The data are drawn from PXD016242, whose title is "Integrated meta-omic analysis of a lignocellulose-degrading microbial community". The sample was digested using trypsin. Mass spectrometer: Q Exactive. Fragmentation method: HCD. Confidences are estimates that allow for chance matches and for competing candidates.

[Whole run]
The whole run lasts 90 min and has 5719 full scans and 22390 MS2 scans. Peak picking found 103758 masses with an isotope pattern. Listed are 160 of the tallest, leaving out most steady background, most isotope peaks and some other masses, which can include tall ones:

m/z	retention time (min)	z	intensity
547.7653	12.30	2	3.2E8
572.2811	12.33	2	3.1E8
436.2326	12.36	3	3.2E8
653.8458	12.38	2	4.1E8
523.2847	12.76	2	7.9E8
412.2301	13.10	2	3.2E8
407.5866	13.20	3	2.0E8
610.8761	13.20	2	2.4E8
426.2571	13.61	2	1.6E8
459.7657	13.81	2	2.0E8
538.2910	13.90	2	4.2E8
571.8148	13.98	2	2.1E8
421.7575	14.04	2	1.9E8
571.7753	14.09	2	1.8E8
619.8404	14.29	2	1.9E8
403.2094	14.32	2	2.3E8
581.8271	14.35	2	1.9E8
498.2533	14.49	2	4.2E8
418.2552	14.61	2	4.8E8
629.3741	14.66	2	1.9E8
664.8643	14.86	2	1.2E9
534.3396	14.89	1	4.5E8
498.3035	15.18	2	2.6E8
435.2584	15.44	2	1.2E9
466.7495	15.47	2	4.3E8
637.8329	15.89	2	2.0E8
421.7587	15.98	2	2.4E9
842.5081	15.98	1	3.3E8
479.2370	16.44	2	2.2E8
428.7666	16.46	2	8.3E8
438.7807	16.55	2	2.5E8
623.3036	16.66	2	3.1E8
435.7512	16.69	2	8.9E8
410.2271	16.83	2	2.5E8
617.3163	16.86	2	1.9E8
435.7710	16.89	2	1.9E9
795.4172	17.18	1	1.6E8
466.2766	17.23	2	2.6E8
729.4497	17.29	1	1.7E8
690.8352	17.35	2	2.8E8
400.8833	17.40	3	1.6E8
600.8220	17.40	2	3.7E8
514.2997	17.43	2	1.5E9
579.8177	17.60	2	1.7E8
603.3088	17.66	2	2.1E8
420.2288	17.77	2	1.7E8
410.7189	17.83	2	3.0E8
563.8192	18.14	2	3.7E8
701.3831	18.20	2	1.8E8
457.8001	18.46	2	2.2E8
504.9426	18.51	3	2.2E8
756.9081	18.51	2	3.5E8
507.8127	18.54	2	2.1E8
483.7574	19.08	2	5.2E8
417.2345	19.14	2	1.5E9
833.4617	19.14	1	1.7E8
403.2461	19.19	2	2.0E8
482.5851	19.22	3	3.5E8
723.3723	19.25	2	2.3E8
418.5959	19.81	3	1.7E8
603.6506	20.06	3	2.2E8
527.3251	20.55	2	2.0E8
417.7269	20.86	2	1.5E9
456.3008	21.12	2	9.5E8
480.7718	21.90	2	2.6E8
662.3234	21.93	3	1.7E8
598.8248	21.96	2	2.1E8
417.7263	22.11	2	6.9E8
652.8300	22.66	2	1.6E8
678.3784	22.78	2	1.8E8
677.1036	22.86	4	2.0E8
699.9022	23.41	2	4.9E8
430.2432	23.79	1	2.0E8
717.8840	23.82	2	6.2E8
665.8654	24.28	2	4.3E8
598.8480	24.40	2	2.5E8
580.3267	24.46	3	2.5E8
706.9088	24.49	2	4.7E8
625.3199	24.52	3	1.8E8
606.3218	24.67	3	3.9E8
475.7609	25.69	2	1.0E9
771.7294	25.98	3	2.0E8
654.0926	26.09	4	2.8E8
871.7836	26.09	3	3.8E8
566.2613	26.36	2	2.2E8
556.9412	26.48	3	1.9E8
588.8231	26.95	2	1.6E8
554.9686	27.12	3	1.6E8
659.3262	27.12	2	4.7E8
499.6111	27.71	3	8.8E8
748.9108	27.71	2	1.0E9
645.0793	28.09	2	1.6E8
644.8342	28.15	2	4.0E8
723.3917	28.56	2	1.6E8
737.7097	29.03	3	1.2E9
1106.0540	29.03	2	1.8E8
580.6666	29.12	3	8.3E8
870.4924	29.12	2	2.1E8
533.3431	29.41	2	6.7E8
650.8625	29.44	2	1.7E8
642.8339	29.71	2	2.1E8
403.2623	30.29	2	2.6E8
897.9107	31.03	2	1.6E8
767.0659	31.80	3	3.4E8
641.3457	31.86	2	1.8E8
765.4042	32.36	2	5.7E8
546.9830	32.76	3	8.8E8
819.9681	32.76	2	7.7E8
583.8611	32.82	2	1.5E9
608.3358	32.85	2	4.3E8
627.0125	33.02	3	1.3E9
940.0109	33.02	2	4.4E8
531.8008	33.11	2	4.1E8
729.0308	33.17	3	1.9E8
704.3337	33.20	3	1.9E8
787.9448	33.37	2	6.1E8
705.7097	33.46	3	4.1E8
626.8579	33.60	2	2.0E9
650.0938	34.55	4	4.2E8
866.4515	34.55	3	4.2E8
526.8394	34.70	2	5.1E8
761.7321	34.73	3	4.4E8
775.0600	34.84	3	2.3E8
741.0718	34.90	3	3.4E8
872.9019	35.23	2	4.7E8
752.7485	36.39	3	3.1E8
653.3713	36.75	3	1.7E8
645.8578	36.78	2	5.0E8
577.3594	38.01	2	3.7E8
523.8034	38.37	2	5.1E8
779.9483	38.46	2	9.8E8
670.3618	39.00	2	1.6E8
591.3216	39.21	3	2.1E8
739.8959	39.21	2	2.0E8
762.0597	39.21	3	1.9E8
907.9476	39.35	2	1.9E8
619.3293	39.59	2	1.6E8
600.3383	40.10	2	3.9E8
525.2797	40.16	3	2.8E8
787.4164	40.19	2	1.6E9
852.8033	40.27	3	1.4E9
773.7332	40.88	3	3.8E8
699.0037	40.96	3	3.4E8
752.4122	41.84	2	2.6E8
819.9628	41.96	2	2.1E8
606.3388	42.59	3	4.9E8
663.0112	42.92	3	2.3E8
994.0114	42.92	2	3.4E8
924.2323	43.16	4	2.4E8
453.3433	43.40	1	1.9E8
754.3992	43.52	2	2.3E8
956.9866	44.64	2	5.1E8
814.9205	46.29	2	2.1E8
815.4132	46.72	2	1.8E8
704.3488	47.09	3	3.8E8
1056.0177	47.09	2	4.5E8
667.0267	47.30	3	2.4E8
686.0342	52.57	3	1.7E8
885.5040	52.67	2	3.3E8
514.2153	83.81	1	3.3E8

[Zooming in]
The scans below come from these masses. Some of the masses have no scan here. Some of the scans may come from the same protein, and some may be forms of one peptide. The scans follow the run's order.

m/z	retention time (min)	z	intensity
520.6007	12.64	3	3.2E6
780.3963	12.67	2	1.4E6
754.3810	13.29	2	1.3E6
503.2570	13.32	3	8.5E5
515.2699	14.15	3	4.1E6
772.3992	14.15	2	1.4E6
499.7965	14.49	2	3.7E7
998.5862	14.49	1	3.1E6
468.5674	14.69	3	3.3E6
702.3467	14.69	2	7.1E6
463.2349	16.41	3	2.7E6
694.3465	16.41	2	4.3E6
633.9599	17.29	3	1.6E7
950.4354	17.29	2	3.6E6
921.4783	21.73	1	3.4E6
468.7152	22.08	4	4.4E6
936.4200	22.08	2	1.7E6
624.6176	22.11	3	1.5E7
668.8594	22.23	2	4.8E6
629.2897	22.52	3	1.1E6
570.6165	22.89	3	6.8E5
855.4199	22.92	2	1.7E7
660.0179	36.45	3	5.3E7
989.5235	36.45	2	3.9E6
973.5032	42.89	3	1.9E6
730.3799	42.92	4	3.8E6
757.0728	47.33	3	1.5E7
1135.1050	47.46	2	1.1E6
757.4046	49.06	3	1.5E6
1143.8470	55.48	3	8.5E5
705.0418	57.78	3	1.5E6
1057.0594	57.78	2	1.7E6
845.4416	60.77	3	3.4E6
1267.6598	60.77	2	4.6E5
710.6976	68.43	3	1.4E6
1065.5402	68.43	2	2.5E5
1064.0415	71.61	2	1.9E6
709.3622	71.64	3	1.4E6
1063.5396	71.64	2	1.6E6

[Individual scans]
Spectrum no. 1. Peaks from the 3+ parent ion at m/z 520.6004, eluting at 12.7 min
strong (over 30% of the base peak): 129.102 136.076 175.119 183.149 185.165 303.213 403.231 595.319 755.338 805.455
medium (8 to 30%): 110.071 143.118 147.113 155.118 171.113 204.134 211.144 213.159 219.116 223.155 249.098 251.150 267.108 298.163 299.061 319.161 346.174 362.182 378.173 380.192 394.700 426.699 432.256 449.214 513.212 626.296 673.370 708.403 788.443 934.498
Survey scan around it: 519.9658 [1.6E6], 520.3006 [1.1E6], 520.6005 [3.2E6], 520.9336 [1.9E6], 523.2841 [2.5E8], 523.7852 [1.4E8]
Match: M[Oxidation]VEHLEPIYEKR
Estimated confidence: 0.99
Also possible: none in contention
From: Tryptophan--tRNA ligase (trpS, A3DD92, Acetivibrio thermocellus)
Marked peaks:
* 110.071 = imm. H
* 136.076 = imm. Y
* 175.119 = y1
* 183.149 = internal PI-CO
* 211.144 = internal PI
* 219.116 = a2
* 223.155 = internal HL-CO
* 249.098 = internal EH-H2O
* 251.150 = internal HL
* 267.108 = internal EH
* 298.163 = y4++
* 303.213 = y2
* 362.182 = internal EHL-H2O
* 378.173 = b6++
* 380.192 = internal EHL
* 403.231 = y6++
* 426.699 = b7++
* 432.256 = y3
* 449.214 = b4-CH4SO
* 513.212 = b4
* 595.319 = y4
* 626.296 = b5
* 708.403 = y5
* 755.338 = b6
* 805.455 = y6
* 934.498 = y7

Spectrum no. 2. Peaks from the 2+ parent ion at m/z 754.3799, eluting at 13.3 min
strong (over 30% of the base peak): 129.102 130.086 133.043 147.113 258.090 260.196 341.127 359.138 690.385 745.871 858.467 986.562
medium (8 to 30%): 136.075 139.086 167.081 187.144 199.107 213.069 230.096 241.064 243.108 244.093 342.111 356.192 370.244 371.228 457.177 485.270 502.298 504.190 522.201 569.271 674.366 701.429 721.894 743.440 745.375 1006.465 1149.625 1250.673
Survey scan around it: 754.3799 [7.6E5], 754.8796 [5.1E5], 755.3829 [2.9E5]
Match: C[Carbamidomethyl]PTYKDQINQLK
Estimated confidence: 0.99
Also possible: none in contention
From: Tryptophan--tRNA ligase (trpS, A3DD92, Acetivibrio thermocellus)
Marked peaks:
* 129.102 = y1-H2O
* 130.086 = y1-NH3
* 133.043 = a1
* 136.075 = imm. Y
* 147.113 = y1
* 199.107 = internal PT
* 230.096 = a2
* 243.108 = internal NQ
* 244.093 = internal DQ
* 258.090 = b2
* 260.196 = y2
* 341.127 = b3-H2O
* 356.192 = internal QIN
* 359.138 = b3
* 370.244 = y3-H2O
* 371.228 = y3-NH3
* 485.270 = y4-NH3
* 502.298 = y4
* 504.190 = b4-H2O
* 522.201 = b4
* 674.366 = y11++
* 743.440 = y6
* 745.375 = precursor-H2O++
* 745.871 = precursor-NH3++
* 858.467 = y7
* 986.562 = y8
* 1006.465 = b8
* 1149.625 = y9
* 1250.673 = y10

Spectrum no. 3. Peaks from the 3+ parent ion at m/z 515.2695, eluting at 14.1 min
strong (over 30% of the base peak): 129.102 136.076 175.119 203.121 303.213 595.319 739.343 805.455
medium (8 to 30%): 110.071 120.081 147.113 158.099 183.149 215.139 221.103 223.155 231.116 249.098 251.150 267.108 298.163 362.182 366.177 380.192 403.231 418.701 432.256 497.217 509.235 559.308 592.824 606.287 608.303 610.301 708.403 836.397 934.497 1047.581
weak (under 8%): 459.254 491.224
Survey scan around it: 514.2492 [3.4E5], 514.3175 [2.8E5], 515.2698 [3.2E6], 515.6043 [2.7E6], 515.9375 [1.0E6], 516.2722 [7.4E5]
Against scan 1, this peptide measures about 15.99 Da lighter. Recurring here: that scan's y2, y3, y4, y4++, y5, y6, y6++ and y7. Moved by the same mass, divided by the ion's charge: that scan's b4 to 497.217, b5 to 610.301, b6 to 739.343, b7++ to 418.701.
Match: MVEHLEPIYEKR
Estimated confidence: 0.99
Also possible: none in contention
From: Tryptophan--tRNA ligase (trpS, A3DD92, Acetivibrio thermocellus)
Marked peaks:
* 110.071 = imm. H
* 136.076 = imm. Y
* 175.119 = y1
* 203.121 = a2
* 223.155 = internal HL-CO
* 231.116 = b2
* 249.098 = internal EH-H2O
* 251.150 = internal HL
* 267.108 = internal EH
* 298.163 = y4++
* 303.213 = y2
* 362.182 = internal EHL-H2O
* 366.177 = internal VEH
* 380.192 = internal EHL
* 403.231 = y6++
* 418.701 = b7++
* 432.256 = y3
* 497.217 = b4
* 509.235 = internal EHLE
* 592.824 = y9++
* 595.319 = y4
* 610.301 = b5
* 708.403 = y5
* 739.343 = b6
* 805.455 = y6
* 836.397 = b7
* 934.497 = y7
* 1047.581 = y8

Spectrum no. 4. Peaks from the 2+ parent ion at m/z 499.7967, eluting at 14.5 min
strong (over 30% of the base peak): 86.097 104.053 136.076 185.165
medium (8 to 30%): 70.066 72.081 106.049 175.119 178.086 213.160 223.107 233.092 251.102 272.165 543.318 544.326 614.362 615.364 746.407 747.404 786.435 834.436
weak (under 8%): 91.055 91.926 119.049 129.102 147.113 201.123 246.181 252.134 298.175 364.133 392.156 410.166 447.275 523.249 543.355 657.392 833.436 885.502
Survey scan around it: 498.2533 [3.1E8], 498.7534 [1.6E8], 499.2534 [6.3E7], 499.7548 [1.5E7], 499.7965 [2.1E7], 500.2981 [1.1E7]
Match: IVENPSIVK
Estimated confidence: 0.99
Also possible: none in contention
From: Tryptophan--tRNA ligase (trpS, A3DD92, Acetivibrio thermocellus)
Marked peaks:
* 70.066 = imm. P
* 72.081 = imm. V
* 86.097 = imm. L/I
* 129.102 = y1-H2O
* 147.113 = y1
* 185.165 = a2
* 213.160 = b2
* 246.181 = y2
* 298.175 = internal PSI
* 657.392 = y6
* 786.435 = y7
* 885.502 = y8

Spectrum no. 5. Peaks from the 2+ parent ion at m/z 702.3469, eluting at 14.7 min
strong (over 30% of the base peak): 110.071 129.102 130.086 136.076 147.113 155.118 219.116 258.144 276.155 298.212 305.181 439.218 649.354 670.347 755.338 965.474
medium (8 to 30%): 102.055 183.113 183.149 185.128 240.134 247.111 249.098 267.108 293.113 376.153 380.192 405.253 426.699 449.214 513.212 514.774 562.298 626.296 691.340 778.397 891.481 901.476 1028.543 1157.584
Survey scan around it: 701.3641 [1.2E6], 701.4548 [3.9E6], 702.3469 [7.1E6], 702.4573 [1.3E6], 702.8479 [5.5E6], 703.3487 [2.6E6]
Relative to scan 1, this peptide measures about 156.10 Da lighter. Recurring here: that scan's b4, b5, b6 and b7++. Shifted by that mass: scan 1's y2 to 147.113 (y1 here), y3 to 276.155 (y2 here), y4 to 439.218 (y3 here), y6 to 649.354 (y5 here), y7 to 778.397 (y6 here).
Match: M[Oxidation]VEHLEPIYEK
Estimated confidence: 0.99
Also possible: none in contention
From: Tryptophan--tRNA ligase (trpS, A3DD92, Acetivibrio thermocellus)
Marked peaks:
* 102.055 = imm. E
* 110.071 = imm. H
* 129.102 = y1-H2O
* 130.086 = y1-NH3
* 136.076 = imm. Y
* 147.113 = y1
* 183.113 = b2-CH4SO
* 219.116 = a2
* 247.111 = b2
* 249.098 = internal EH-H2O
* 258.144 = y2-H2O
* 267.108 = internal EH
* 276.155 = y2
* 293.113 = internal YE
* 376.153 = b3
* 380.192 = internal EHL
* 426.699 = b7++
* 439.218 = y3
* 449.214 = b4-CH4SO
* 513.212 = b4
* 514.774 = y8++
* 562.298 = b5-CH4SO
* 626.296 = b5
* 649.354 = y5
* 670.347 = precursor-CH4SO++
* 691.340 = b6-CH4SO
* 755.338 = b6
* 778.397 = y6
* 891.481 = y7
* 901.476 = b8-CH4SO
* 965.474 = b8
* 1028.543 = y8
* 1157.584 = y9

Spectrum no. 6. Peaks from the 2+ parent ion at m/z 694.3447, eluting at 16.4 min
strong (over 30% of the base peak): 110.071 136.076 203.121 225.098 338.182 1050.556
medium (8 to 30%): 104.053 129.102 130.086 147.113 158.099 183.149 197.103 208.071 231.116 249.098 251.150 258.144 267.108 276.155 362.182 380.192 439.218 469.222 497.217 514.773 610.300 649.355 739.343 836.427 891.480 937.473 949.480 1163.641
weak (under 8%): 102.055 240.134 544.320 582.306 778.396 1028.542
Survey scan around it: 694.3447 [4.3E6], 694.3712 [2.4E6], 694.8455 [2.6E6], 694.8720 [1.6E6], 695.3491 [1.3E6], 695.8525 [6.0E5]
Relative to scan 5, this peptide measures about 16.00 Da lighter. Shared peaks include scan 5's y1, y2, y3, y5, y6, y7, y8 and y8++. Moved by the same mass: scan 5's b4 to 497.217, b5 to 610.300, b6 to 739.343, b8 to 949.480.
Match: MVEHLEPIYEK
Estimated confidence: 0.90
Also possible: none in contention
From: Tryptophan--tRNA ligase (trpS, A3DD92, Acetivibrio thermocellus)
Marked peaks:
* 102.055 = imm. E
* 104.053 = imm. M
* 110.071 = imm. H
* 129.102 = y1-H2O
* 130.086 = y1-NH3
* 136.076 = imm. Y
* 147.113 = y1
* 203.121 = a2
* 231.116 = b2
* 249.098 = internal EH-H2O
* 251.150 = internal HL
* 258.144 = y2-H2O
* 267.108 = internal EH
* 276.155 = y2
* 362.182 = internal EHL-H2O
* 380.192 = internal EHL
* 439.218 = y3
* 469.222 = a4
* 497.217 = b4
* 514.773 = y8++
* 582.306 = a5
* 610.300 = b5
* 649.355 = y5
* 739.343 = b6
* 778.396 = y6
* 891.480 = y7
* 949.480 = b8
* 1028.542 = y8

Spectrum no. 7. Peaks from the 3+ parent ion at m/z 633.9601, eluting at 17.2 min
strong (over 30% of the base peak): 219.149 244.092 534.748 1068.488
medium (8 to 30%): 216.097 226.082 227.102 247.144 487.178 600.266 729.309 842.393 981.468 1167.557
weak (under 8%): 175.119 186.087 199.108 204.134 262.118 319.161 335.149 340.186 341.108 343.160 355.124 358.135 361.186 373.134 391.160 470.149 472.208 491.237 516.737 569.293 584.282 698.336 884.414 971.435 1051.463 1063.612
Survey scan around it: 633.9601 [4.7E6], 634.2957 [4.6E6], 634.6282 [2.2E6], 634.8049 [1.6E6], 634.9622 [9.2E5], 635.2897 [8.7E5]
Match: VFNENEVPEIEQHC[Carbamidomethyl]R
Estimated confidence: 0.99
Also possible: none in contention
From: Tryptophan--tRNA ligase (trpS, A3DD92, Acetivibrio thermocellus)
Marked peaks:
* 175.119 = y1
* 199.108 = internal PE-CO
* 216.097 = internal NE-CO
* 219.149 = a2
* 226.082 = internal NE-H2O
* 227.102 = internal PE
* 244.092 = internal NE
* 247.144 = b2
* 262.118 = internal FN
* 335.149 = y2
* 340.186 = internal PEI
* 343.160 = internal NEV
* 355.124 = internal ENE-H2O
* 358.135 = internal NEN
* 361.186 = b3
* 373.134 = internal ENE
* 391.160 = internal FNE
* 472.208 = y3
* 487.178 = internal NENE
* 534.748 = y8++
* 584.282 = y9++
* 600.266 = y4
* 729.309 = y5
* 842.393 = y6
* 971.435 = y7
* 1051.463 = y8-NH3
* 1068.488 = y8
* 1167.557 = y9
Another precursor seems to contribute: ANTPWEWHAR/2 at m/z 634.30, with b2 186.087, y4 569.293, y5 698.336, y6 884.414, y7 981.468

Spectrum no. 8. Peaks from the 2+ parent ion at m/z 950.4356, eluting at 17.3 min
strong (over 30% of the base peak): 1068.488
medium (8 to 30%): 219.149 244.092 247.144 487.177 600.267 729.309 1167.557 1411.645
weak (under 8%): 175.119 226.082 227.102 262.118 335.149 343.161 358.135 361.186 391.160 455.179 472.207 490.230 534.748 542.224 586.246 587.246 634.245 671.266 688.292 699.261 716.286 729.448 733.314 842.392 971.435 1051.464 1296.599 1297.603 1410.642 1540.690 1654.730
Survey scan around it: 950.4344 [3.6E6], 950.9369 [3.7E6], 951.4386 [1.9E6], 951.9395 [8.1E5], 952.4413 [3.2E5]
Same neutral mass as scan 7, in a different charge state and at about the same time. Shared peaks include that scan's y3, y4, y5, y6, y7, y8, y8++ and y9.
Match: VFNENEVPEIEQHC[Carbamidomethyl]R
Estimated confidence: 0.99
Also possible: none in contention
From: Tryptophan--tRNA ligase (trpS, A3DD92, Acetivibrio thermocellus)
Marked peaks:
* 175.119 = y1
* 219.149 = a2
* 226.082 = internal NE-H2O
* 227.102 = internal PE
* 244.092 = internal NE
* 247.144 = b2
* 262.118 = internal FN
* 335.149 = y2
* 343.161 = internal NEV
* 358.135 = internal NEN
* 361.186 = b3
* 391.160 = internal FNE
* 455.179 = y3-NH3
* 472.207 = y3
* 487.177 = internal NENE
* 490.230 = b4
* 534.748 = y8++
* 587.246 = b5-NH3
* 600.267 = y4
* 716.286 = b6-NH3
* 729.309 = y5
* 733.314 = b6
* 842.392 = y6
* 971.435 = y7
* 1051.464 = y8-NH3
* 1068.488 = y8
* 1167.557 = y9
* 1296.599 = y10
* 1297.603 = y10 iso1
* 1410.642 = y11
* 1411.645 = b12-NH3

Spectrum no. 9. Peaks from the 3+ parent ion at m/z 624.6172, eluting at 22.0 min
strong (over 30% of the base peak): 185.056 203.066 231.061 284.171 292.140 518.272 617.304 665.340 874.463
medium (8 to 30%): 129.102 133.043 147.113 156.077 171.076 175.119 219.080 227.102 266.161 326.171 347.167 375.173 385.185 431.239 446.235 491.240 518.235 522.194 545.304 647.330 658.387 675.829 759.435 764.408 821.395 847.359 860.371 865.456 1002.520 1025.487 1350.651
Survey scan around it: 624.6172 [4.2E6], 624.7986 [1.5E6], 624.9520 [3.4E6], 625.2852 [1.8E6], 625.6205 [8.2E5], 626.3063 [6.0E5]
Match: DDPGHPEVC[Carbamidomethyl]TVFSFHK
Estimated confidence: 0.99
Also possible: none in contention
From: Tryptophan--tRNA ligase (trpS, A3DD92, Acetivibrio thermocellus)
Marked peaks:
* 129.102 = y1-H2O
* 133.043 = imm. C(cam)
* 147.113 = y1
* 203.066 = a2
* 227.102 = internal PE
* 231.061 = b2
* 266.161 = y2-H2O
* 284.171 = y2
* 292.140 = internal PGH
* 326.171 = internal PEV
* 431.239 = y3
* 518.235 = internal PGHPE
* 518.272 = y4
* 522.194 = b5
* 617.304 = internal PGHPEV
* 647.330 = y5-H2O
* 665.340 = y5
* 675.829 = y11++
* 764.408 = y6
* 821.395 = y14++
* 847.359 = b8
* 865.456 = y7
* 1025.487 = y8
* 1350.651 = y11

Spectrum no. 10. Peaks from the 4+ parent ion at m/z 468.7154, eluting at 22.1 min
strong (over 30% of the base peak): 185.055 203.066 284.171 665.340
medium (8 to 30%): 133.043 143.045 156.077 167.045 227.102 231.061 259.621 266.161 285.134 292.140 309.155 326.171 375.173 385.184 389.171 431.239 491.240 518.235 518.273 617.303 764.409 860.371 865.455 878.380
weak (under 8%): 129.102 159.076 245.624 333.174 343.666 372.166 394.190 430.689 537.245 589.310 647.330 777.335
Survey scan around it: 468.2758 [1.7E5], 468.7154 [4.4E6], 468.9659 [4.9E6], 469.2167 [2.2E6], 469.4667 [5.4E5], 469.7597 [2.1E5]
The same neutral mass as scan 9, at another charge and at about the same time. The peaks in common include that scan's b2, y2, y3, y4, y5, y6 and y7.
Match: DDPGHPEVC[Carbamidomethyl]TVFSFHK
Estimated confidence: 0.90
Also possible: none in contention
From: Tryptophan--tRNA ligase (trpS, A3DD92, Acetivibrio thermocellus)
Marked peaks:
* 129.102 = y1-H2O
* 133.043 = imm. C(cam)
* 203.066 = a2
* 231.061 = b2
* 266.161 = y2-H2O
* 284.171 = y2
* 292.140 = internal PGH
* 326.171 = internal PEV
* 333.174 = y5++
* 372.166 = internal SFH
* 431.239 = y3
* 518.235 = internal PGHPE
* 518.273 = y4
* 617.303 = internal PGHPEV
* 647.330 = y5-H2O
* 665.340 = y5
* 764.409 = y6
* 865.455 = y7

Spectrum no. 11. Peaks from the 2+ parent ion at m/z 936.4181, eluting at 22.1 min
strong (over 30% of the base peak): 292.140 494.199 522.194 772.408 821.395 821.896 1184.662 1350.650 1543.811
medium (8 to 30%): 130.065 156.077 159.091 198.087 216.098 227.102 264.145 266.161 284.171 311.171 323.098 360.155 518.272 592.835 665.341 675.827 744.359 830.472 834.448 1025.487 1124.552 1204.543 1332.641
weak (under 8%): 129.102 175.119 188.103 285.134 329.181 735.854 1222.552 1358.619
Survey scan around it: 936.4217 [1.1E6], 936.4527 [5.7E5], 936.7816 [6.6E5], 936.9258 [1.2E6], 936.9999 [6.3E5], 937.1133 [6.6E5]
The same neutral mass as scan 9, at another charge and at about the same time. The peaks in common include scan 9's b5, y2, y4, y5, y8, y11, y11++ and y14++.
Match: DDPGHPEVC[Carbamidomethyl]TVFSFHK
Estimated confidence: 0.90
Also possible: none in contention
From: Tryptophan--tRNA ligase (trpS, A3DD92, Acetivibrio thermocellus)
Marked peaks:
* 129.102 = y1-H2O
* 266.161 = y2-H2O
* 284.171 = y2
* 292.140 = internal PGH
* 494.199 = a5
* 518.272 = y4
* 522.194 = b5
* 665.341 = y5
* 675.827 = y11++
* 744.359 = y12++
* 821.395 = y14++
* 821.896 = y14++ iso1
* 1025.487 = y8
* 1124.552 = y9
* 1332.641 = y11-H2O
* 1350.650 = y11

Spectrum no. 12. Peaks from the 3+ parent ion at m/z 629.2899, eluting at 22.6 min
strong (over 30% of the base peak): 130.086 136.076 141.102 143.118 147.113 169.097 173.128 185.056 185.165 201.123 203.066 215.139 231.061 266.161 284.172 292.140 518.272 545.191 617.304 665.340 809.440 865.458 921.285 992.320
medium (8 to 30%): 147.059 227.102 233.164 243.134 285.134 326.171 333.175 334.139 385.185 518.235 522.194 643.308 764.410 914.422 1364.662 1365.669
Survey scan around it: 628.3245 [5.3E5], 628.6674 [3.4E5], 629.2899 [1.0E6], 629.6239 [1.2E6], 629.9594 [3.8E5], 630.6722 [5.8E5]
Against scan 10, this peptide measures about 14.02 Da heavier. Recurring here: scan 10's b2, y2, y4, y5, y5++, y6 and y7.
Match: DDPGHPEVC[Propionamide]TVFSFHK
Estimated confidence: 0.70
Also possible: something else, probability 0.30
From: Tryptophan--tRNA ligase (trpS, A3DD92, Acetivibrio thermocellus), if the peptide is right
Marked peaks:
* 130.086 = y1-NH3
* 147.113 = y1
* 203.066 = a2
* 231.061 = b2
* 266.161 = y2-H2O
* 284.172 = y2
* 292.140 = internal PGH
* 326.171 = internal PEV
* 333.175 = y5++
* 518.235 = internal PGHPE
* 518.272 = y4
* 522.194 = b5
* 617.304 = internal PGHPEV
* 665.340 = y5
* 764.410 = y6
* 865.458 = y7
* 1364.662 = y11
* 1365.669 = y11 iso1

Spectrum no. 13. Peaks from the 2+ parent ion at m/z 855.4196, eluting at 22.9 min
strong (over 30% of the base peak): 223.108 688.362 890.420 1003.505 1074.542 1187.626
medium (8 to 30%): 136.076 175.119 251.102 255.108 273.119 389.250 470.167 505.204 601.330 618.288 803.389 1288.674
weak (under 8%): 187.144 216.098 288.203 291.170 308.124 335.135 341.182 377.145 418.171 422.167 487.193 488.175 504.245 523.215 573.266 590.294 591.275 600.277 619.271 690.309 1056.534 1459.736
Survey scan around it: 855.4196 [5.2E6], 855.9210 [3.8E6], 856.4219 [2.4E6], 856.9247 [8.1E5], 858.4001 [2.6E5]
Match: SYGNTIALSDSPDTIR
Estimated confidence: 0.99
Also possible: none in contention
From: Tryptophan--tRNA ligase (trpS, A3DD92, Acetivibrio thermocellus)
Marked peaks:
* 136.076 = imm. Y
* 175.119 = y1
* 216.098 = internal NT
* 223.108 = a2
* 251.102 = b2
* 255.108 = internal GNT-H2O
* 273.119 = internal GNT
* 288.203 = y2
* 308.124 = b3
* 335.135 = internal YGN
* 389.250 = y3
* 422.167 = b4
* 505.204 = b5-H2O
* 523.215 = b5
* 601.330 = y5
* 618.288 = b6-H2O
* 619.271 = b6-NH3
* 688.362 = y6
* 690.309 = b7-NH3
* 803.389 = y7
* 890.420 = y8
* 1003.505 = y9
* 1056.534 = y10-H2O
* 1074.542 = y10
* 1187.626 = y11
* 1288.674 = y12
* 1459.736 = y14

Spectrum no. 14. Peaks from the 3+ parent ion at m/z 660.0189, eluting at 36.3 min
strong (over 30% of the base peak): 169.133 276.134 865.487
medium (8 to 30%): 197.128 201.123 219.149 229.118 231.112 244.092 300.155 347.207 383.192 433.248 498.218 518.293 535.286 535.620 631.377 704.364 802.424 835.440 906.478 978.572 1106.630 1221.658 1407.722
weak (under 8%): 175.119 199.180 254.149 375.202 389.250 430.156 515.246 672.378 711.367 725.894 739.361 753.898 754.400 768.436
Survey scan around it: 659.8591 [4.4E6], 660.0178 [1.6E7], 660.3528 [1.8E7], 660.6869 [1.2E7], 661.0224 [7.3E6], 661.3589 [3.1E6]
Match: AGFVPVGEDQLPHLELTR
Estimated confidence: 0.99
Also possible: none in contention
From: Tryptophan--tRNA ligase (trpS, A3DD92, Acetivibrio thermocellus)
Marked peaks:
* 169.133 = internal VP-CO
* 175.119 = y1
* 197.128 = internal VP
* 244.092 = internal DQ
* 254.149 = internal PVG
* 276.134 = b3
* 347.207 = a4
* 375.202 = b4
* 383.192 = internal PVGE
* 389.250 = y3
* 430.156 = internal GEDQ
* 433.248 = y7++
* 498.218 = internal PVGED
* 518.293 = y4
* 631.377 = y5
* 704.364 = y12++
* 753.898 = y13++
* 754.400 = y13++ iso1
* 768.436 = y6
* 802.424 = y14++
* 865.487 = y7
* 978.572 = y8
* 1106.630 = y9
* 1221.658 = y10
* 1407.722 = y12

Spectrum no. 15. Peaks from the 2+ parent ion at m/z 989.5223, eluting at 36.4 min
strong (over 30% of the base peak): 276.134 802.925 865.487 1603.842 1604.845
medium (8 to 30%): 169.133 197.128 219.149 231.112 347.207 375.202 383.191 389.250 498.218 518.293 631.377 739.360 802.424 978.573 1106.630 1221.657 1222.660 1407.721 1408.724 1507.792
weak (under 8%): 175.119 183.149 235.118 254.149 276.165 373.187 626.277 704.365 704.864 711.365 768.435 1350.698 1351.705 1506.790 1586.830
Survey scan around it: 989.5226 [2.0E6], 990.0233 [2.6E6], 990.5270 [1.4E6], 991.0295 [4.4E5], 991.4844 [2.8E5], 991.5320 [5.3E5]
Same neutral mass as scan 14, in a different charge state and at about the same time. Shared peaks include that scan's y6, y7, y8, y9, y10, y12, y12++ and y14++.
Match: AGFVPVGEDQLPHLELTR
Estimated confidence: 0.99
Also possible: none in contention
From: Tryptophan--tRNA ligase (trpS, A3DD92, Acetivibrio thermocellus)
Marked peaks:
* 169.133 = internal VP-CO
* 175.119 = y1
* 197.128 = internal VP
* 235.118 = internal PH
* 254.149 = internal PVG
* 276.134 = b3
* 276.165 = y2
* 347.207 = a4
* 375.202 = b4
* 383.191 = internal PVGE
* 389.250 = y3
* 498.218 = internal PVGED
* 518.293 = y4
* 626.277 = internal PVGEDQ
* 631.377 = y5
* 704.365 = y12++
* 704.864 = y12++ iso1
* 768.435 = y6
* 802.424 = y14++
* 802.925 = y14++ iso1
* 865.487 = y7
* 978.573 = y8
* 1106.630 = y9
* 1221.657 = y10
* 1222.660 = y10 iso1
* 1350.698 = y11
* 1351.705 = y11 iso1
* 1407.721 = y12
* 1408.724 = y12 iso1
* 1506.790 = y13
* 1507.792 = y13 iso1
* 1603.842 = y14
* 1604.845 = y14 iso1

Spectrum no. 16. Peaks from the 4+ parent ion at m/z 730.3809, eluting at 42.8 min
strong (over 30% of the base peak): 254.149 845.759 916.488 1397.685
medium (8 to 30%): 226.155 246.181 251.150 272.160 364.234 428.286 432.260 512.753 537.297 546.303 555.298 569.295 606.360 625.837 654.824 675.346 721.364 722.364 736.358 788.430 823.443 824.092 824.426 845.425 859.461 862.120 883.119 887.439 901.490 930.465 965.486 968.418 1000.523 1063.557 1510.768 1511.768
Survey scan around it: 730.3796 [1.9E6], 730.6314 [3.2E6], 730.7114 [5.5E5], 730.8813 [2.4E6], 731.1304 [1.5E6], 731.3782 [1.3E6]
Match: GTILSGM[Oxidation]RPTGALHLGNYFGALENWVK
Estimated confidence: 0.99
Also possible: none in contention
From: Tryptophan--tRNA ligase (trpS, A3DD92, Acetivibrio thermocellus)
Marked peaks:
* 246.181 = y2
* 251.150 = internal LH
* 254.149 = b3-H2O
* 272.160 = b3
* 364.234 = internal LHL
* 432.260 = y3
* 546.303 = y4
* 675.346 = y5
* 788.430 = y6
* 845.425 = y23+++
* 845.759 = y23+++ iso1
* 859.461 = y7
* 883.119 = y24+++
* 916.488 = y8
* 1063.557 = y9
* 1397.685 = y12
* 1510.768 = y13
* 1511.768 = y13 iso1

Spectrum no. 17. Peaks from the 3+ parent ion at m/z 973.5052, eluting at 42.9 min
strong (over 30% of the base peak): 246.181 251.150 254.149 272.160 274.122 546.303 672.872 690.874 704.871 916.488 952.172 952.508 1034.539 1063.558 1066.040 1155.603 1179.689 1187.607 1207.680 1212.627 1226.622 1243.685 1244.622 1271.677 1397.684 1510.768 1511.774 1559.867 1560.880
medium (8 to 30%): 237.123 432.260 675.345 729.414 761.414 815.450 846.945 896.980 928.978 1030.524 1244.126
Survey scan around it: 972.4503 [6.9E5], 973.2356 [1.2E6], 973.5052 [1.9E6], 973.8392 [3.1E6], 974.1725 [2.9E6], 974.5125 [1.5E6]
Same neutral mass as scan 16, at another charge and at about the same time. Shared peaks include that scan's y2, y3, y4, y5, y8, y9, y12 and y13.
Match: GTILSGM[Oxidation]RPTGALHLGNYFGALENWVK
Estimated confidence: 0.99
Also possible: none in contention
From: Tryptophan--tRNA ligase (trpS, A3DD92, Acetivibrio thermocellus)
Marked peaks:
* 246.181 = y2
* 251.150 = internal LH
* 254.149 = b3-H2O
* 272.160 = b3
* 432.260 = y3
* 546.303 = y4
* 675.345 = y5
* 704.871 = b14++
* 761.414 = b15++
* 846.945 = b17++
* 916.488 = y8
* 952.172 = precursor-CH4SO+++
* 952.508 = precursor-CH4SO+++ iso1
* 1063.558 = y9
* 1066.040 = b21++
* 1207.680 = b13-CH4SO
* 1226.622 = y10
* 1243.685 = a13
* 1244.126 = b24++
* 1244.622 = b24++ iso1
* 1271.677 = b13
* 1397.684 = y12
* 1510.768 = y13
* 1511.774 = y13 iso1

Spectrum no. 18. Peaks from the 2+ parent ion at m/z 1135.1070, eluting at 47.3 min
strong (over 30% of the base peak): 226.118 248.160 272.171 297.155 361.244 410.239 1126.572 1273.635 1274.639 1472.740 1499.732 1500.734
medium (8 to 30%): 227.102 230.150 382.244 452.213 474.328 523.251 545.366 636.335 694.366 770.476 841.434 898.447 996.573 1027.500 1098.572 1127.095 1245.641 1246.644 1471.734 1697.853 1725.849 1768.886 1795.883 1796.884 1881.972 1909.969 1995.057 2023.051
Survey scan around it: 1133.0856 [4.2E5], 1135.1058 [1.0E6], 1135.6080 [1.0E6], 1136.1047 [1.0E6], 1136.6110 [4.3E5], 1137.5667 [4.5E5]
Match: RFNYLFGEVFPEPQAILTK
Estimated confidence: 0.99
Also possible: none in contention
From: Tryptophan--tRNA ligase (trpS, A3DD92, Acetivibrio thermocellus)
Marked peaks:
* 230.150 = y2-H2O
* 248.160 = y2
* 297.155 = internal PQA
* 361.244 = y3
* 410.239 = internal PQAI
* 452.213 = internal PEPQ
* 474.328 = y4
* 523.251 = internal PEPQA
* 545.366 = y5
* 636.335 = internal PEPQAI
* 694.366 = b5
* 770.476 = y7
* 841.434 = b6
* 996.573 = y9
* 1027.500 = b8
* 1098.572 = a9
* 1126.572 = b9
* 1245.641 = a10
* 1246.644 = a10 iso1
* 1273.635 = b10
* 1274.639 = b10 iso1
* 1471.734 = a12
* 1472.740 = a12 iso1
* 1499.732 = b12
* 1500.734 = b12 iso1
* 1795.883 = b15
* 1796.884 = b15 iso1

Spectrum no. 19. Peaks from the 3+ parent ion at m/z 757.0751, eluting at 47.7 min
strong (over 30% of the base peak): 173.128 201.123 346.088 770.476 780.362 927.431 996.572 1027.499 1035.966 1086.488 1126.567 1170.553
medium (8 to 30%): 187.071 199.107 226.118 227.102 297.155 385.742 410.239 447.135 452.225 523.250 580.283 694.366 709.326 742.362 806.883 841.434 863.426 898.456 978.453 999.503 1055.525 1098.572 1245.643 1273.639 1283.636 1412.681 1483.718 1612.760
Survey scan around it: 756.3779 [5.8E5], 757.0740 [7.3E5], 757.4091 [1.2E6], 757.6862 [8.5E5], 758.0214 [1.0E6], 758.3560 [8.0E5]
The same neutral mass as scan 18, in a different charge state and at about the same time. Shared peaks include scan 18's b5, b6, b8, b9, b10, y7 and y9.
Match: RFNYLFGEVFPEPQAILTK
Estimated confidence: 0.90
Also possible: none in contention
From: Tryptophan--tRNA ligase (trpS, A3DD92, Acetivibrio thermocellus)
Marked peaks:
* 297.155 = internal PQA
* 385.742 = y7++
* 410.239 = internal PQAI
* 523.250 = internal PEPQA
* 694.366 = b5
* 770.476 = y7
* 841.434 = b6
* 898.456 = b7
* 996.572 = y9
* 999.503 = a8
* 1027.499 = b8
* 1098.572 = a9
* 1126.567 = b9
* 1245.643 = a10
* 1273.639 = b10

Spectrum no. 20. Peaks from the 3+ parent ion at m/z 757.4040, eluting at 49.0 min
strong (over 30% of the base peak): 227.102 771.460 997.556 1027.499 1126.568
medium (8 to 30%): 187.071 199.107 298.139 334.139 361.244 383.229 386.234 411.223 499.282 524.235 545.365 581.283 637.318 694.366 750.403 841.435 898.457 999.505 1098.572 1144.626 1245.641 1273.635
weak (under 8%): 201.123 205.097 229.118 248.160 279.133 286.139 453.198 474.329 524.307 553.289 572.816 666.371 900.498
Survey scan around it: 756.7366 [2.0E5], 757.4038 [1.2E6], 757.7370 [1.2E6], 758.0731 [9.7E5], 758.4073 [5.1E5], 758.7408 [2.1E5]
Against scan 19, the neutral mass is about 0.99 Da heavier. The peaks in common include that scan's b5, b6, b7, b8, b9 and b10. Moved by the same mass, divided by the ion's charge: scan 19's y7 to 771.460, y7++ to 386.234, y9 to 997.556.
Match: RFNYLFGEVFPEPQ[Deamidated]AILTK
Estimated confidence: 0.98
Also possible: none in contention
From: Tryptophan--tRNA ligase (trpS, A3DD92, Acetivibrio thermocellus)
Marked peaks:
* 187.071 = internal GE
* 199.107 = internal PE-CO
* 201.123 = internal EV-CO
* 205.097 = internal FG
* 227.102 = internal PE
* 229.118 = internal EV
* 248.160 = y2
* 286.139 = internal GEV
* 298.139 = internal PQ[Deamidated]A
* 334.139 = internal FGE
* 361.244 = y3
* 386.234 = y7++
* 411.223 = internal PQ[Deamidated]AI
* 453.198 = internal PEPQ[Deamidated]
* 474.329 = y4
* 499.282 = y9++
* 524.235 = internal PEPQ[Deamidated]A
* 524.307 = internal PQ[Deamidated]AIL
* 545.365 = y5
* 553.289 = a4
* 572.816 = y10++
* 581.283 = b4
* 637.318 = b10++
* 666.371 = a5
* 694.366 = b5
* 771.460 = y7
* 841.435 = b6
* 898.457 = b7
* 900.498 = y8
* 997.556 = y9
* 999.505 = a8
* 1027.499 = b8
* 1098.572 = a9
* 1126.568 = b9
* 1144.626 = y10
* 1245.641 = a10
* 1273.635 = b10

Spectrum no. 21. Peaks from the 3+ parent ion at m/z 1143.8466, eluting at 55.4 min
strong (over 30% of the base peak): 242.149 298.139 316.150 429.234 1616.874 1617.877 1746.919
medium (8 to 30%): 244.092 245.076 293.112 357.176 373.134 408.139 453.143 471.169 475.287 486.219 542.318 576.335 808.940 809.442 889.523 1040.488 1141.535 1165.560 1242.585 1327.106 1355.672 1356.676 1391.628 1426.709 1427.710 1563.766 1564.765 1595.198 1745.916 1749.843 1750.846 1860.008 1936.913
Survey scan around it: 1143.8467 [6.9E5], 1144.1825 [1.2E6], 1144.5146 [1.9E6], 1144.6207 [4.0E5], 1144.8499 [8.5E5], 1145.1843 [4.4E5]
Match: LQDEYEC[Carbamidomethyl]YFFVADWHALTTGYEDTSQIK
Estimated confidence: 0.90
Also possible: none in contention
From: Tryptophan--tRNA ligase (trpS, A3DD92, Acetivibrio thermocellus)
Marked peaks:
* 242.149 = b2
* 357.176 = b3
* 373.134 = internal QDE
* 408.139 = internal DEY
* 453.143 = internal YEC[Carbamidomethyl]
* 471.169 = internal C[Carbamidomethyl]YF
* 475.287 = y4
* 486.219 = b4
* 576.335 = y5
* 1040.488 = y9
* 1141.535 = y10
* 1242.585 = y11
* 1355.672 = y12
* 1356.676 = y12 iso1
* 1426.709 = y13
* 1427.710 = y13 iso1
* 1563.766 = y14
* 1564.765 = y14 iso1
* 1749.843 = y15
* 1750.846 = y15 iso1
Another precursor seems to contribute: DTVIIEPTSGNTGIALAFVAAAR/2 at m/z 1144.12, with b3 316.150, b4 429.234, b5 542.318, y9 889.523, y17 1616.874, y18 1745.916

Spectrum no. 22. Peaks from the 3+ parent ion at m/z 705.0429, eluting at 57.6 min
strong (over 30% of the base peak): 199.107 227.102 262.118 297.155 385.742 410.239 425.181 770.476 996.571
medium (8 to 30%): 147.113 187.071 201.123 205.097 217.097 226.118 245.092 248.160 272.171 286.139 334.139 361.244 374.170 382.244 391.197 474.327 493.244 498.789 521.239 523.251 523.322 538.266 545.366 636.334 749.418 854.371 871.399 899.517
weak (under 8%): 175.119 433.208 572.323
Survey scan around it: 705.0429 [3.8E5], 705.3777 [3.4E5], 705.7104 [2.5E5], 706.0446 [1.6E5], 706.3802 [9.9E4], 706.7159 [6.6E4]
Compared with scan 18, the neutral mass is about 156.09 Da lighter. Shared peaks include that scan's y2, y3, y4, y5, y7 and y9. Shifted by that mass: scan 18's b5 to 538.266 (b4 here), b8 to 871.399 (b7 here).
Match: FNYLFGEVFPEPQAILTK
Estimated confidence: 0.90
Also possible: none in contention
From: Tryptophan--tRNA ligase (trpS, A3DD92, Acetivibrio thermocellus)
Marked peaks:
* 147.113 = y1
* 187.071 = internal GE
* 199.107 = internal PE-CO
* 205.097 = internal FG
* 226.118 = internal PQ
* 227.102 = internal PE
* 245.092 = b2-NH3
* 248.160 = y2
* 262.118 = b2
* 286.139 = internal GEV
* 297.155 = internal PQA
* 334.139 = internal FGE
* 361.244 = y3
* 374.170 = internal FPE
* 385.742 = y7++
* 391.197 = internal NYL
* 410.239 = internal PQAI
* 425.181 = b3
* 433.208 = internal FGEV
* 474.327 = y4
* 498.789 = y9++
* 521.239 = b4-NH3
* 523.251 = internal PEPQA
* 523.322 = internal PQAIL
* 538.266 = b4
* 545.366 = y5
* 572.323 = y10++
* 636.334 = internal PEPQAI
* 770.476 = y7
* 854.371 = b7-NH3
* 871.399 = b7
* 899.517 = y8
* 996.571 = y9

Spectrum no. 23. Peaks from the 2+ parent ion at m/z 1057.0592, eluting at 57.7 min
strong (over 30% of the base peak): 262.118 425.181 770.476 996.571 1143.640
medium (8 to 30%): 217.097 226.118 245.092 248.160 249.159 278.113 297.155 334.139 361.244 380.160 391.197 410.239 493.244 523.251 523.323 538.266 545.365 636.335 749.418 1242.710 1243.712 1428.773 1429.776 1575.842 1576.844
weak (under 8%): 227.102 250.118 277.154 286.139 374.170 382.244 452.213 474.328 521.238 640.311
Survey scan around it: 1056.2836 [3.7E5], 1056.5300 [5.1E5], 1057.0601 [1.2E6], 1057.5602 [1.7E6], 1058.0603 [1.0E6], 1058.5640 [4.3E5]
The same neutral mass as scan 22, at another charge and at about the same time. Recurring here: that scan's b3, b4, y2, y3, y4, y5, y7 and y9.
Match: FNYLFGEVFPEPQAILTK
Estimated confidence: 0.99
Also possible: none in contention
From: Tryptophan--tRNA ligase (trpS, A3DD92, Acetivibrio thermocellus)
Marked peaks:
* 226.118 = internal PQ
* 227.102 = internal PE
* 245.092 = b2-NH3
* 248.160 = y2
* 249.159 = internal YL-CO
* 250.118 = internal NY-CO
* 262.118 = b2
* 277.154 = internal YL
* 278.113 = internal NY
* 286.139 = internal GEV
* 297.155 = internal PQA
* 334.139 = internal FGE
* 361.244 = y3
* 374.170 = internal FPE
* 391.197 = internal NYL
* 410.239 = internal PQAI
* 425.181 = b3
* 452.213 = internal PEPQ
* 474.328 = y4
* 521.238 = b4-NH3
* 523.251 = internal PEPQA
* 523.323 = internal PQAIL
* 538.266 = b4
* 545.365 = y5
* 636.335 = internal PEPQAI
* 770.476 = y7
* 996.571 = y9
* 1143.640 = y10
* 1242.710 = y11
* 1243.712 = y11 iso1
* 1428.773 = y13
* 1429.776 = y13 iso1
* 1575.842 = y14
* 1576.844 = y14 iso1

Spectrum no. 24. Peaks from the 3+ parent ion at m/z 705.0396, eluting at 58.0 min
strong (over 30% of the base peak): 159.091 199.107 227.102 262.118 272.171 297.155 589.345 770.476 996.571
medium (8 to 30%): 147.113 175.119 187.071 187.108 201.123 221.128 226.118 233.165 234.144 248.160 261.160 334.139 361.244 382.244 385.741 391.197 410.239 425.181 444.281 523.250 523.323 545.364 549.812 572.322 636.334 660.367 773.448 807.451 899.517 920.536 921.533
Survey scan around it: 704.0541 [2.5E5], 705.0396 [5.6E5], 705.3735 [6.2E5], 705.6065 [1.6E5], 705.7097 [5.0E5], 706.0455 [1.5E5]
Same neutral mass as scan 23, in a different charge state and at about the same time. Shared peaks include scan 23's b2, b3, y2, y3, y5, y7 and y9.
Match: FNYLFGEVFPEPQAILTK
Estimated confidence: 0.99
Also possible: none in contention
From: Tryptophan--tRNA ligase (trpS, A3DD92, Acetivibrio thermocellus)
Marked peaks:
* 147.113 = y1
* 248.160 = y2
* 262.118 = b2
* 297.155 = internal PQA
* 334.139 = internal FGE
* 361.244 = y3
* 385.741 = y7++
* 391.197 = internal NYL
* 410.239 = internal PQAI
* 425.181 = b3
* 523.250 = internal PEPQA
* 523.323 = internal PQAIL
* 545.364 = y5
* 572.322 = y10++
* 636.334 = internal PEPQAI
* 770.476 = y7
* 899.517 = y8
* 996.571 = y9

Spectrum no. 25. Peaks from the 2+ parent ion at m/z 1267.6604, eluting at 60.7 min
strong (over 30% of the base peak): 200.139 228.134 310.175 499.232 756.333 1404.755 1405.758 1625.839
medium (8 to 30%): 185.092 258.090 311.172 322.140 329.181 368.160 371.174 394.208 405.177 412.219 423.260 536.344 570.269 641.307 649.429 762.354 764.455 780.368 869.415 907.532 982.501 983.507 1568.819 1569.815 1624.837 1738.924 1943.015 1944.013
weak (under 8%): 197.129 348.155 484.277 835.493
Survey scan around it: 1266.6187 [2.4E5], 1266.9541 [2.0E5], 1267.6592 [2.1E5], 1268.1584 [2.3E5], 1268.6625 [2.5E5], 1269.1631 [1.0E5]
Match: NITTYGFLGYPC[Carbamidomethyl]LQAADILIYK
Estimated confidence: 0.90
Also possible: none in contention
From: Tryptophan--tRNA ligase (trpS, A3DD92, Acetivibrio thermocellus)
Marked peaks:
* 200.139 = a2
* 228.134 = b2
* 310.175 = y2
* 311.172 = b3-H2O
* 322.140 = internal TYG
* 329.181 = b3
* 368.160 = internal YGF
* 371.174 = internal PC[Carbamidomethyl]L
* 412.219 = b4-H2O
* 423.260 = y3
* 499.232 = internal PC[Carbamidomethyl]LQ
* 536.344 = y4
* 570.269 = internal PC[Carbamidomethyl]LQA
* 641.307 = internal PC[Carbamidomethyl]LQAA
* 649.429 = y5
* 764.455 = y6
* 835.493 = y7
* 1404.755 = y12
* 1624.837 = y14

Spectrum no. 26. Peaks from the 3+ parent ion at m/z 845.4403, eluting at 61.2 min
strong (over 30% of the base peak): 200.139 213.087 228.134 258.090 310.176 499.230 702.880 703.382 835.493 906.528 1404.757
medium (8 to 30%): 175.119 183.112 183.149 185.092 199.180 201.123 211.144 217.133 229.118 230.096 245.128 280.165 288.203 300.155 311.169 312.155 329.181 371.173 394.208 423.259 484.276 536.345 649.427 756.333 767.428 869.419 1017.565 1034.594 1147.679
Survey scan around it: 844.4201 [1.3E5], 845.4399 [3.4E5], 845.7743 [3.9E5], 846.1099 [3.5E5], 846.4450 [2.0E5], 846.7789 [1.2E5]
The same neutral mass as scan 25, at another charge and at about the same time. Shared peaks include that scan's b2, b3, y2, y3, y4, y5, y7 and y12.
Match: NITTYGFLGYPC[Carbamidomethyl]LQAADILIYK
Estimated confidence: 0.99
Also possible: none in contention
From: Tryptophan--tRNA ligase (trpS, A3DD92, Acetivibrio thermocellus)
Marked peaks:
* 200.139 = a2
* 201.123 = internal DI-CO
* 228.134 = b2
* 229.118 = internal DI
* 230.096 = internal PC[Carbamidomethyl]-CO
* 258.090 = internal PC[Carbamidomethyl]
* 300.155 = internal ADI
* 310.176 = y2
* 311.169 = b3-H2O
* 312.155 = b3-NH3
* 329.181 = b3
* 371.173 = internal PC[Carbamidomethyl]L
* 423.259 = y3
* 499.230 = internal PC[Carbamidomethyl]LQ
* 536.345 = y4
* 649.427 = y5
* 702.880 = y12++
* 703.382 = y12++ iso1
* 835.493 = y7
* 906.528 = y8
* 1017.565 = y9-NH3
* 1034.594 = y9
* 1147.679 = y10
* 1404.757 = y12

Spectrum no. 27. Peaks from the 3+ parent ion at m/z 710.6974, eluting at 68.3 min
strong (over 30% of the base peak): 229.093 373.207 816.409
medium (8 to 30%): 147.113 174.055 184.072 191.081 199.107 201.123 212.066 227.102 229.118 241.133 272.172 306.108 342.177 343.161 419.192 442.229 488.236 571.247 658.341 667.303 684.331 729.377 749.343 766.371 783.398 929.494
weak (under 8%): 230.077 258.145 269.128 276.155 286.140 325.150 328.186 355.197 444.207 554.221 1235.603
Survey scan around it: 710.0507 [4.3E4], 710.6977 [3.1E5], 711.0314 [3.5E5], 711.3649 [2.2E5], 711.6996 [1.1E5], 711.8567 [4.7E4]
Match: NNINDLVIDW[Trp->Kynurenin]LSAGLDPEK
Estimated confidence: 0.85
Also possible: something else, probability 0.15
From: Tryptophan--tRNA ligase (trpS, A3DD92, Acetivibrio thermocellus)
Marked peaks:
* 147.113 = y1
* 199.107 = internal PE-CO
* 201.123 = internal LS
* 212.066 = b2-NH3
* 227.102 = internal PE
* 229.093 = b2
* 229.118 = internal DL
* 230.077 = internal ND
* 258.145 = y2-H2O
* 276.155 = y2
* 286.140 = internal GLD
* 306.108 = internal DW[Trp->Kynurenin]
* 325.150 = b3-NH3
* 328.186 = internal DLV
* 342.177 = b3
* 343.161 = internal IND
* 355.197 = y3-H2O
* 373.207 = y3
* 419.192 = internal IDW[Trp->Kynurenin]
* 442.229 = internal NDLV
* 488.236 = y4
* 554.221 = b5-NH3
* 571.247 = b5
* 658.341 = y6
* 667.303 = b6-NH3
* 684.331 = b6
* 729.377 = y7
* 766.371 = b7-NH3
* 783.398 = b7
* 816.409 = y8
* 929.494 = y9

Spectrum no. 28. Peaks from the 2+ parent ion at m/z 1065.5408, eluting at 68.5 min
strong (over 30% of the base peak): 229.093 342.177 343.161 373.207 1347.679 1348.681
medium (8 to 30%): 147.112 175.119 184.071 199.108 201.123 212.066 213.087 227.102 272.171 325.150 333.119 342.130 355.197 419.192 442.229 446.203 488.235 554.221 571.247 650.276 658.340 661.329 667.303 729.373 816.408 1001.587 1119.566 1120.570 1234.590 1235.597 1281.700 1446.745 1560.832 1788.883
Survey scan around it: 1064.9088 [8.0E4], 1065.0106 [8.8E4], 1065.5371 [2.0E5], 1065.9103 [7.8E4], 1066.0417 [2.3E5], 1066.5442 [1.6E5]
Same neutral mass as scan 27, in a different charge state and at about the same time. Recurring here: scan 27's b3, b5, y1, y3, y4, y6, y7 and y8.
Match: NNINDLVIDW[Trp->Kynurenin]LSAGLDPEK
Estimated confidence: 0.90
Also possible: none in contention
From: Tryptophan--tRNA ligase (trpS, A3DD92, Acetivibrio thermocellus)
Marked peaks:
* 147.112 = y1
* 199.108 = internal PE-CO
* 201.123 = internal LS
* 212.066 = b2-NH3
* 213.087 = internal DP
* 227.102 = internal PE
* 229.093 = b2
* 325.150 = b3-NH3
* 342.130 = internal DPE
* 342.177 = b3
* 343.161 = internal IND
* 355.197 = y3-H2O
* 373.207 = y3
* 419.192 = internal IDW[Trp->Kynurenin]
* 442.229 = internal NDLV
* 488.235 = y4
* 554.221 = b5-NH3
* 571.247 = b5
* 658.340 = y6
* 667.303 = b6-NH3
* 729.373 = y7
* 816.408 = y8
* 1119.566 = y10
* 1120.570 = y10 iso1
* 1234.590 = y11
* 1347.679 = y12
* 1348.681 = y12 iso1
* 1446.745 = y13
* 1788.883 = y16

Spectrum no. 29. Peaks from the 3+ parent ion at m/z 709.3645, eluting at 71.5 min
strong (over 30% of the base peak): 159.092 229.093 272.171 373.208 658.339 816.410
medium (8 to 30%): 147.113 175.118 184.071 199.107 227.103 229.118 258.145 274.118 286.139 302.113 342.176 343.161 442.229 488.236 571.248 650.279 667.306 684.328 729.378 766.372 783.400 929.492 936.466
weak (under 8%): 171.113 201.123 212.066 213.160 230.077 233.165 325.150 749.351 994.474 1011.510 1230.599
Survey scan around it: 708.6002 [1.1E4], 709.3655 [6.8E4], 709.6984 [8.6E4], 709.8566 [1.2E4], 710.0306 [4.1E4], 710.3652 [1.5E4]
Relative to scan 28, the neutral mass is about 4.00 Da lighter. The peaks in common include scan 28's b3, b5, y1, y3, y4, y6, y7 and y8. Shifted by that mass: scan 28's y11 to 1230.599.
Match: NNINDLVIDWLSAGLDPEK
Estimated confidence: 0.99
Also possible: none in contention
From: Tryptophan--tRNA ligase (trpS, A3DD92, Acetivibrio thermocellus)
Marked peaks:
* 147.113 = y1
* 159.092 = imm. W
* 171.113 = internal GL
* 199.107 = internal PE-CO
* 201.123 = internal LS
* 212.066 = b2-NH3
* 213.160 = internal LV
* 227.103 = internal PE
* 229.093 = b2
* 229.118 = internal DL
* 230.077 = internal ND
* 258.145 = y2-H2O
* 274.118 = internal DW-CO
* 286.139 = internal GLD
* 302.113 = internal DW
* 325.150 = b3-NH3
* 342.176 = b3
* 343.161 = internal IND
* 373.208 = y3
* 442.229 = internal NDLV
* 488.236 = y4
* 571.248 = b5
* 658.339 = y6
* 667.306 = b6-NH3
* 684.328 = b6
* 729.378 = y7
* 766.372 = b7-NH3
* 783.400 = b7
* 816.410 = y8
* 929.492 = y9
* 1011.510 = b9
* 1230.599 = y11

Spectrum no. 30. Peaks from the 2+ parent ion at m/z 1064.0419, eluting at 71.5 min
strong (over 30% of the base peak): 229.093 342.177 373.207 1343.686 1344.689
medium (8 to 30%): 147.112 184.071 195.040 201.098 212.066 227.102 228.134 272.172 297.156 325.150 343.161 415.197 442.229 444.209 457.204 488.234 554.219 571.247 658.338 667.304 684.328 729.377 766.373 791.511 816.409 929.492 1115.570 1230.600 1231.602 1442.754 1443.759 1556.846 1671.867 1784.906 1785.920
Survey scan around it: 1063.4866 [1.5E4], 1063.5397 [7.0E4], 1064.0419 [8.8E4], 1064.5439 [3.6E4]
Match: NNINDLVIDWLSAGLDPEK isolated at M+1
Estimated confidence: 0.98
Also possible: none in contention
From: Tryptophan--tRNA ligase (trpS, A3DD92, Acetivibrio thermocellus)
Marked peaks:
* 147.112 = y1
* 201.098 = a2
* 212.066 = b2-NH3
* 227.102 = internal PE
* 228.134 = internal NI
* 229.093 = b2
* 325.150 = b3-NH3
* 342.177 = b3
* 343.161 = internal IND
* 373.207 = y3
* 415.197 = internal IDW
* 442.229 = internal NDLV
* 457.204 = internal NIND
* 488.234 = y4
* 554.219 = b5-NH3
* 571.247 = b5
* 658.338 = y6
* 667.304 = b6-NH3
* 684.328 = b6
* 729.377 = y7
* 766.373 = b7-NH3
* 816.409 = y8
* 929.492 = y9
* 1115.570 = y10
* 1230.600 = y11
* 1231.602 = y11 iso1
* 1343.686 = y12
* 1344.689 = y12 iso1
* 1442.754 = y13
* 1443.759 = y13 iso1
* 1784.906 = y16
* 1785.920 = y16 iso1

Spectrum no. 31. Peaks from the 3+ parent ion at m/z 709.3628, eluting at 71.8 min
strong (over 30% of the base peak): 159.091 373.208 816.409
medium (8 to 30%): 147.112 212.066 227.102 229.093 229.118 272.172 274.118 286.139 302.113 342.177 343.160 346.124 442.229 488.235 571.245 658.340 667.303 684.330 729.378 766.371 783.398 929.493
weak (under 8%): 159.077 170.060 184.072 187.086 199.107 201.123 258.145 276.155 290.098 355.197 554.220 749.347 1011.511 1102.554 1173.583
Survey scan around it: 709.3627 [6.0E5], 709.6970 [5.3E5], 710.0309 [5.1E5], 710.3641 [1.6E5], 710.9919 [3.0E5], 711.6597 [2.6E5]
Same precursor as scan 29 and at about the same time. The peaks in common include scan 29's b9, y1, y3, y4, y6, y7, y8 and y9.
Match: NNINDLVIDWLSAGLDPEK
Estimated confidence: 0.99
Also possible: none in contention
From: Tryptophan--tRNA ligase (trpS, A3DD92, Acetivibrio thermocellus)
Marked peaks:
* 147.112 = y1
* 159.077 = internal SA
* 159.091 = imm. W
* 199.107 = internal PE-CO
* 201.123 = internal LS
* 212.066 = b2-NH3
* 227.102 = internal PE
* 229.093 = b2
* 229.118 = internal DL
* 258.145 = y2-H2O
* 274.118 = internal DW-CO
* 276.155 = y2
* 286.139 = internal GLD
* 302.113 = internal DW
* 342.177 = b3
* 343.160 = internal IND
* 355.197 = y3-H2O
* 373.208 = y3
* 442.229 = internal NDLV
* 488.235 = y4
* 554.220 = b5-NH3
* 571.245 = b5
* 658.340 = y6
* 667.303 = b6-NH3
* 684.330 = b6
* 729.378 = y7
* 766.371 = b7-NH3
* 783.398 = b7
* 816.409 = y8
* 929.493 = y9
* 1011.511 = b9

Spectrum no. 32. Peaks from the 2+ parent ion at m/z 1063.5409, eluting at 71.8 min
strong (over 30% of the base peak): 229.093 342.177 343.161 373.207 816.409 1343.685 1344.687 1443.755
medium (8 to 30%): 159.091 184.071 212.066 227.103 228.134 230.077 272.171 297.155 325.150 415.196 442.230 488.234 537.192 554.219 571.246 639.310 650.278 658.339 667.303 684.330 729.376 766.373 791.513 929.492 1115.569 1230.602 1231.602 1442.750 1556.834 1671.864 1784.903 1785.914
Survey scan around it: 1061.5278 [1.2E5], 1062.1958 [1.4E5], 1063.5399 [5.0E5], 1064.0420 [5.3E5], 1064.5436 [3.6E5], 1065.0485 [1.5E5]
Same neutral mass as scan 31, at another charge and at about the same time. The peaks in common include that scan's b5, b6, y3, y4, y6, y7, y8 and y9.
Match: NNINDLVIDWLSAGLDPEK
Estimated confidence: 0.99
Also possible: none in contention
From: Tryptophan--tRNA ligase (trpS, A3DD92, Acetivibrio thermocellus)
Marked peaks:
* 159.091 = imm. W
* 212.066 = b2-NH3
* 227.103 = internal PE
* 228.134 = internal NI
* 229.093 = b2
* 230.077 = internal ND
* 325.150 = b3-NH3
* 342.177 = b3
* 343.161 = internal IND
* 373.207 = y3
* 415.196 = internal IDW
* 442.230 = internal NDLV
* 488.234 = y4
* 554.219 = b5-NH3
* 571.246 = b5
* 658.339 = y6
* 667.303 = b6-NH3
* 684.330 = b6
* 729.376 = y7
* 766.373 = b7-NH3
* 816.409 = y8
* 929.492 = y9
* 1115.569 = y10
* 1230.602 = y11
* 1231.602 = y11 iso1
* 1343.685 = y12
* 1344.687 = y12 iso1
* 1442.750 = y13
* 1443.755 = y13 iso1
* 1784.903 = y16

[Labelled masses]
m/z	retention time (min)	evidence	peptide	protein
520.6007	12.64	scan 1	M[Oxidation]VEHLEPIYEKR	trpS
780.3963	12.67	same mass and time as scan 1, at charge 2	M[Oxidation]VEHLEPIYEKR	trpS
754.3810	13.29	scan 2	C[Carbamidomethyl]PTYKDQINQLK	trpS
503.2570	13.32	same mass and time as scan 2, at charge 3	C[Carbamidomethyl]PTYKDQINQLK	trpS
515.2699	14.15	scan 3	MVEHLEPIYEKR	trpS
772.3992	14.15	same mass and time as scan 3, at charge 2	MVEHLEPIYEKR	trpS
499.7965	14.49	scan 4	IVENPSIVK	trpS
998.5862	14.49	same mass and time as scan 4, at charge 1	IVENPSIVK	trpS
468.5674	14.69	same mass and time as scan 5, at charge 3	M[Oxidation]VEHLEPIYEK	trpS
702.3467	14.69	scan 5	M[Oxidation]VEHLEPIYEK	trpS
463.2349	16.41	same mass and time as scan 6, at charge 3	MVEHLEPIYEK	trpS
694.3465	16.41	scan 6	MVEHLEPIYEK	trpS
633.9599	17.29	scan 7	VFNENEVPEIEQHC[Carbamidomethyl]R	trpS
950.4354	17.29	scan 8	VFNENEVPEIEQHC[Carbamidomethyl]R	trpS
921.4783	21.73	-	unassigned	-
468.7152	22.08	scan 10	DDPGHPEVC[Carbamidomethyl]TVFSFHK	trpS
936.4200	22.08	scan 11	DDPGHPEVC[Carbamidomethyl]TVFSFHK	trpS
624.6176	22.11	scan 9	DDPGHPEVC[Carbamidomethyl]TVFSFHK	trpS
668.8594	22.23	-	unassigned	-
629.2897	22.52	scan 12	DDPGHPEVC[Propionamide]TVFSFHK (uncertain)	trpS, if the peptide is right
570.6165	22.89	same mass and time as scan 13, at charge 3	SYGNTIALSDSPDTIR	trpS
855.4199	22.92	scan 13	SYGNTIALSDSPDTIR	trpS
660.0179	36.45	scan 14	AGFVPVGEDQLPHLELTR	trpS
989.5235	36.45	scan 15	AGFVPVGEDQLPHLELTR	trpS
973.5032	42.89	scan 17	GTILSGM[Oxidation]RPTGALHLGNYFGALENWVK	trpS
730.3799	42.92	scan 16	GTILSGM[Oxidation]RPTGALHLGNYFGALENWVK	trpS
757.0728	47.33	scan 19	RFNYLFGEVFPEPQAILTK	trpS
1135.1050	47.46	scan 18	RFNYLFGEVFPEPQAILTK	trpS
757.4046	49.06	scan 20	RFNYLFGEVFPEPQ[Deamidated]AILTK	trpS
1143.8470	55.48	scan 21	LQDEYEC[Carbamidomethyl]YFFVADWHALTTGYEDTSQIK	trpS
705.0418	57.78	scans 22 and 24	FNYLFGEVFPEPQAILTK	trpS
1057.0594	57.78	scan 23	FNYLFGEVFPEPQAILTK	trpS
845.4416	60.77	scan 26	NITTYGFLGYPC[Carbamidomethyl]LQAADILIYK	trpS
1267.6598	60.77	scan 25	NITTYGFLGYPC[Carbamidomethyl]LQAADILIYK	trpS
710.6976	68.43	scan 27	NNINDLVIDW[Trp->Kynurenin]LSAGLDPEK	trpS
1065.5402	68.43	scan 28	NNINDLVIDW[Trp->Kynurenin]LSAGLDPEK	trpS
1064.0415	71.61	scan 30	NNINDLVIDWLSAGLDPEK isolated at M+1	trpS
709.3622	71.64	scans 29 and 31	NNINDLVIDWLSAGLDPEK	trpS
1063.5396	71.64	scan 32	NNINDLVIDWLSAGLDPEK	trpS

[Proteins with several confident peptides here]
- Scans 1, 2, 3, 4, 5, 6, 7, 8, 9, 10, 11, 13, 14, 15, 16, 17, 18, 19, 20, 21, 22, 23, 24, 25, 26, 27, 28, 29, 30, 31 and 32: 14 peptides of Tryptophan--tRNA ligase (trpS, A3DD92, Acetivibrio thermocellus). These scans cover residues 4-77, 108-119, 122-161, 166-184, 199-214, 230-260, 277-288 and 291-299 of its 329 residues. Scan 12 may belong here too.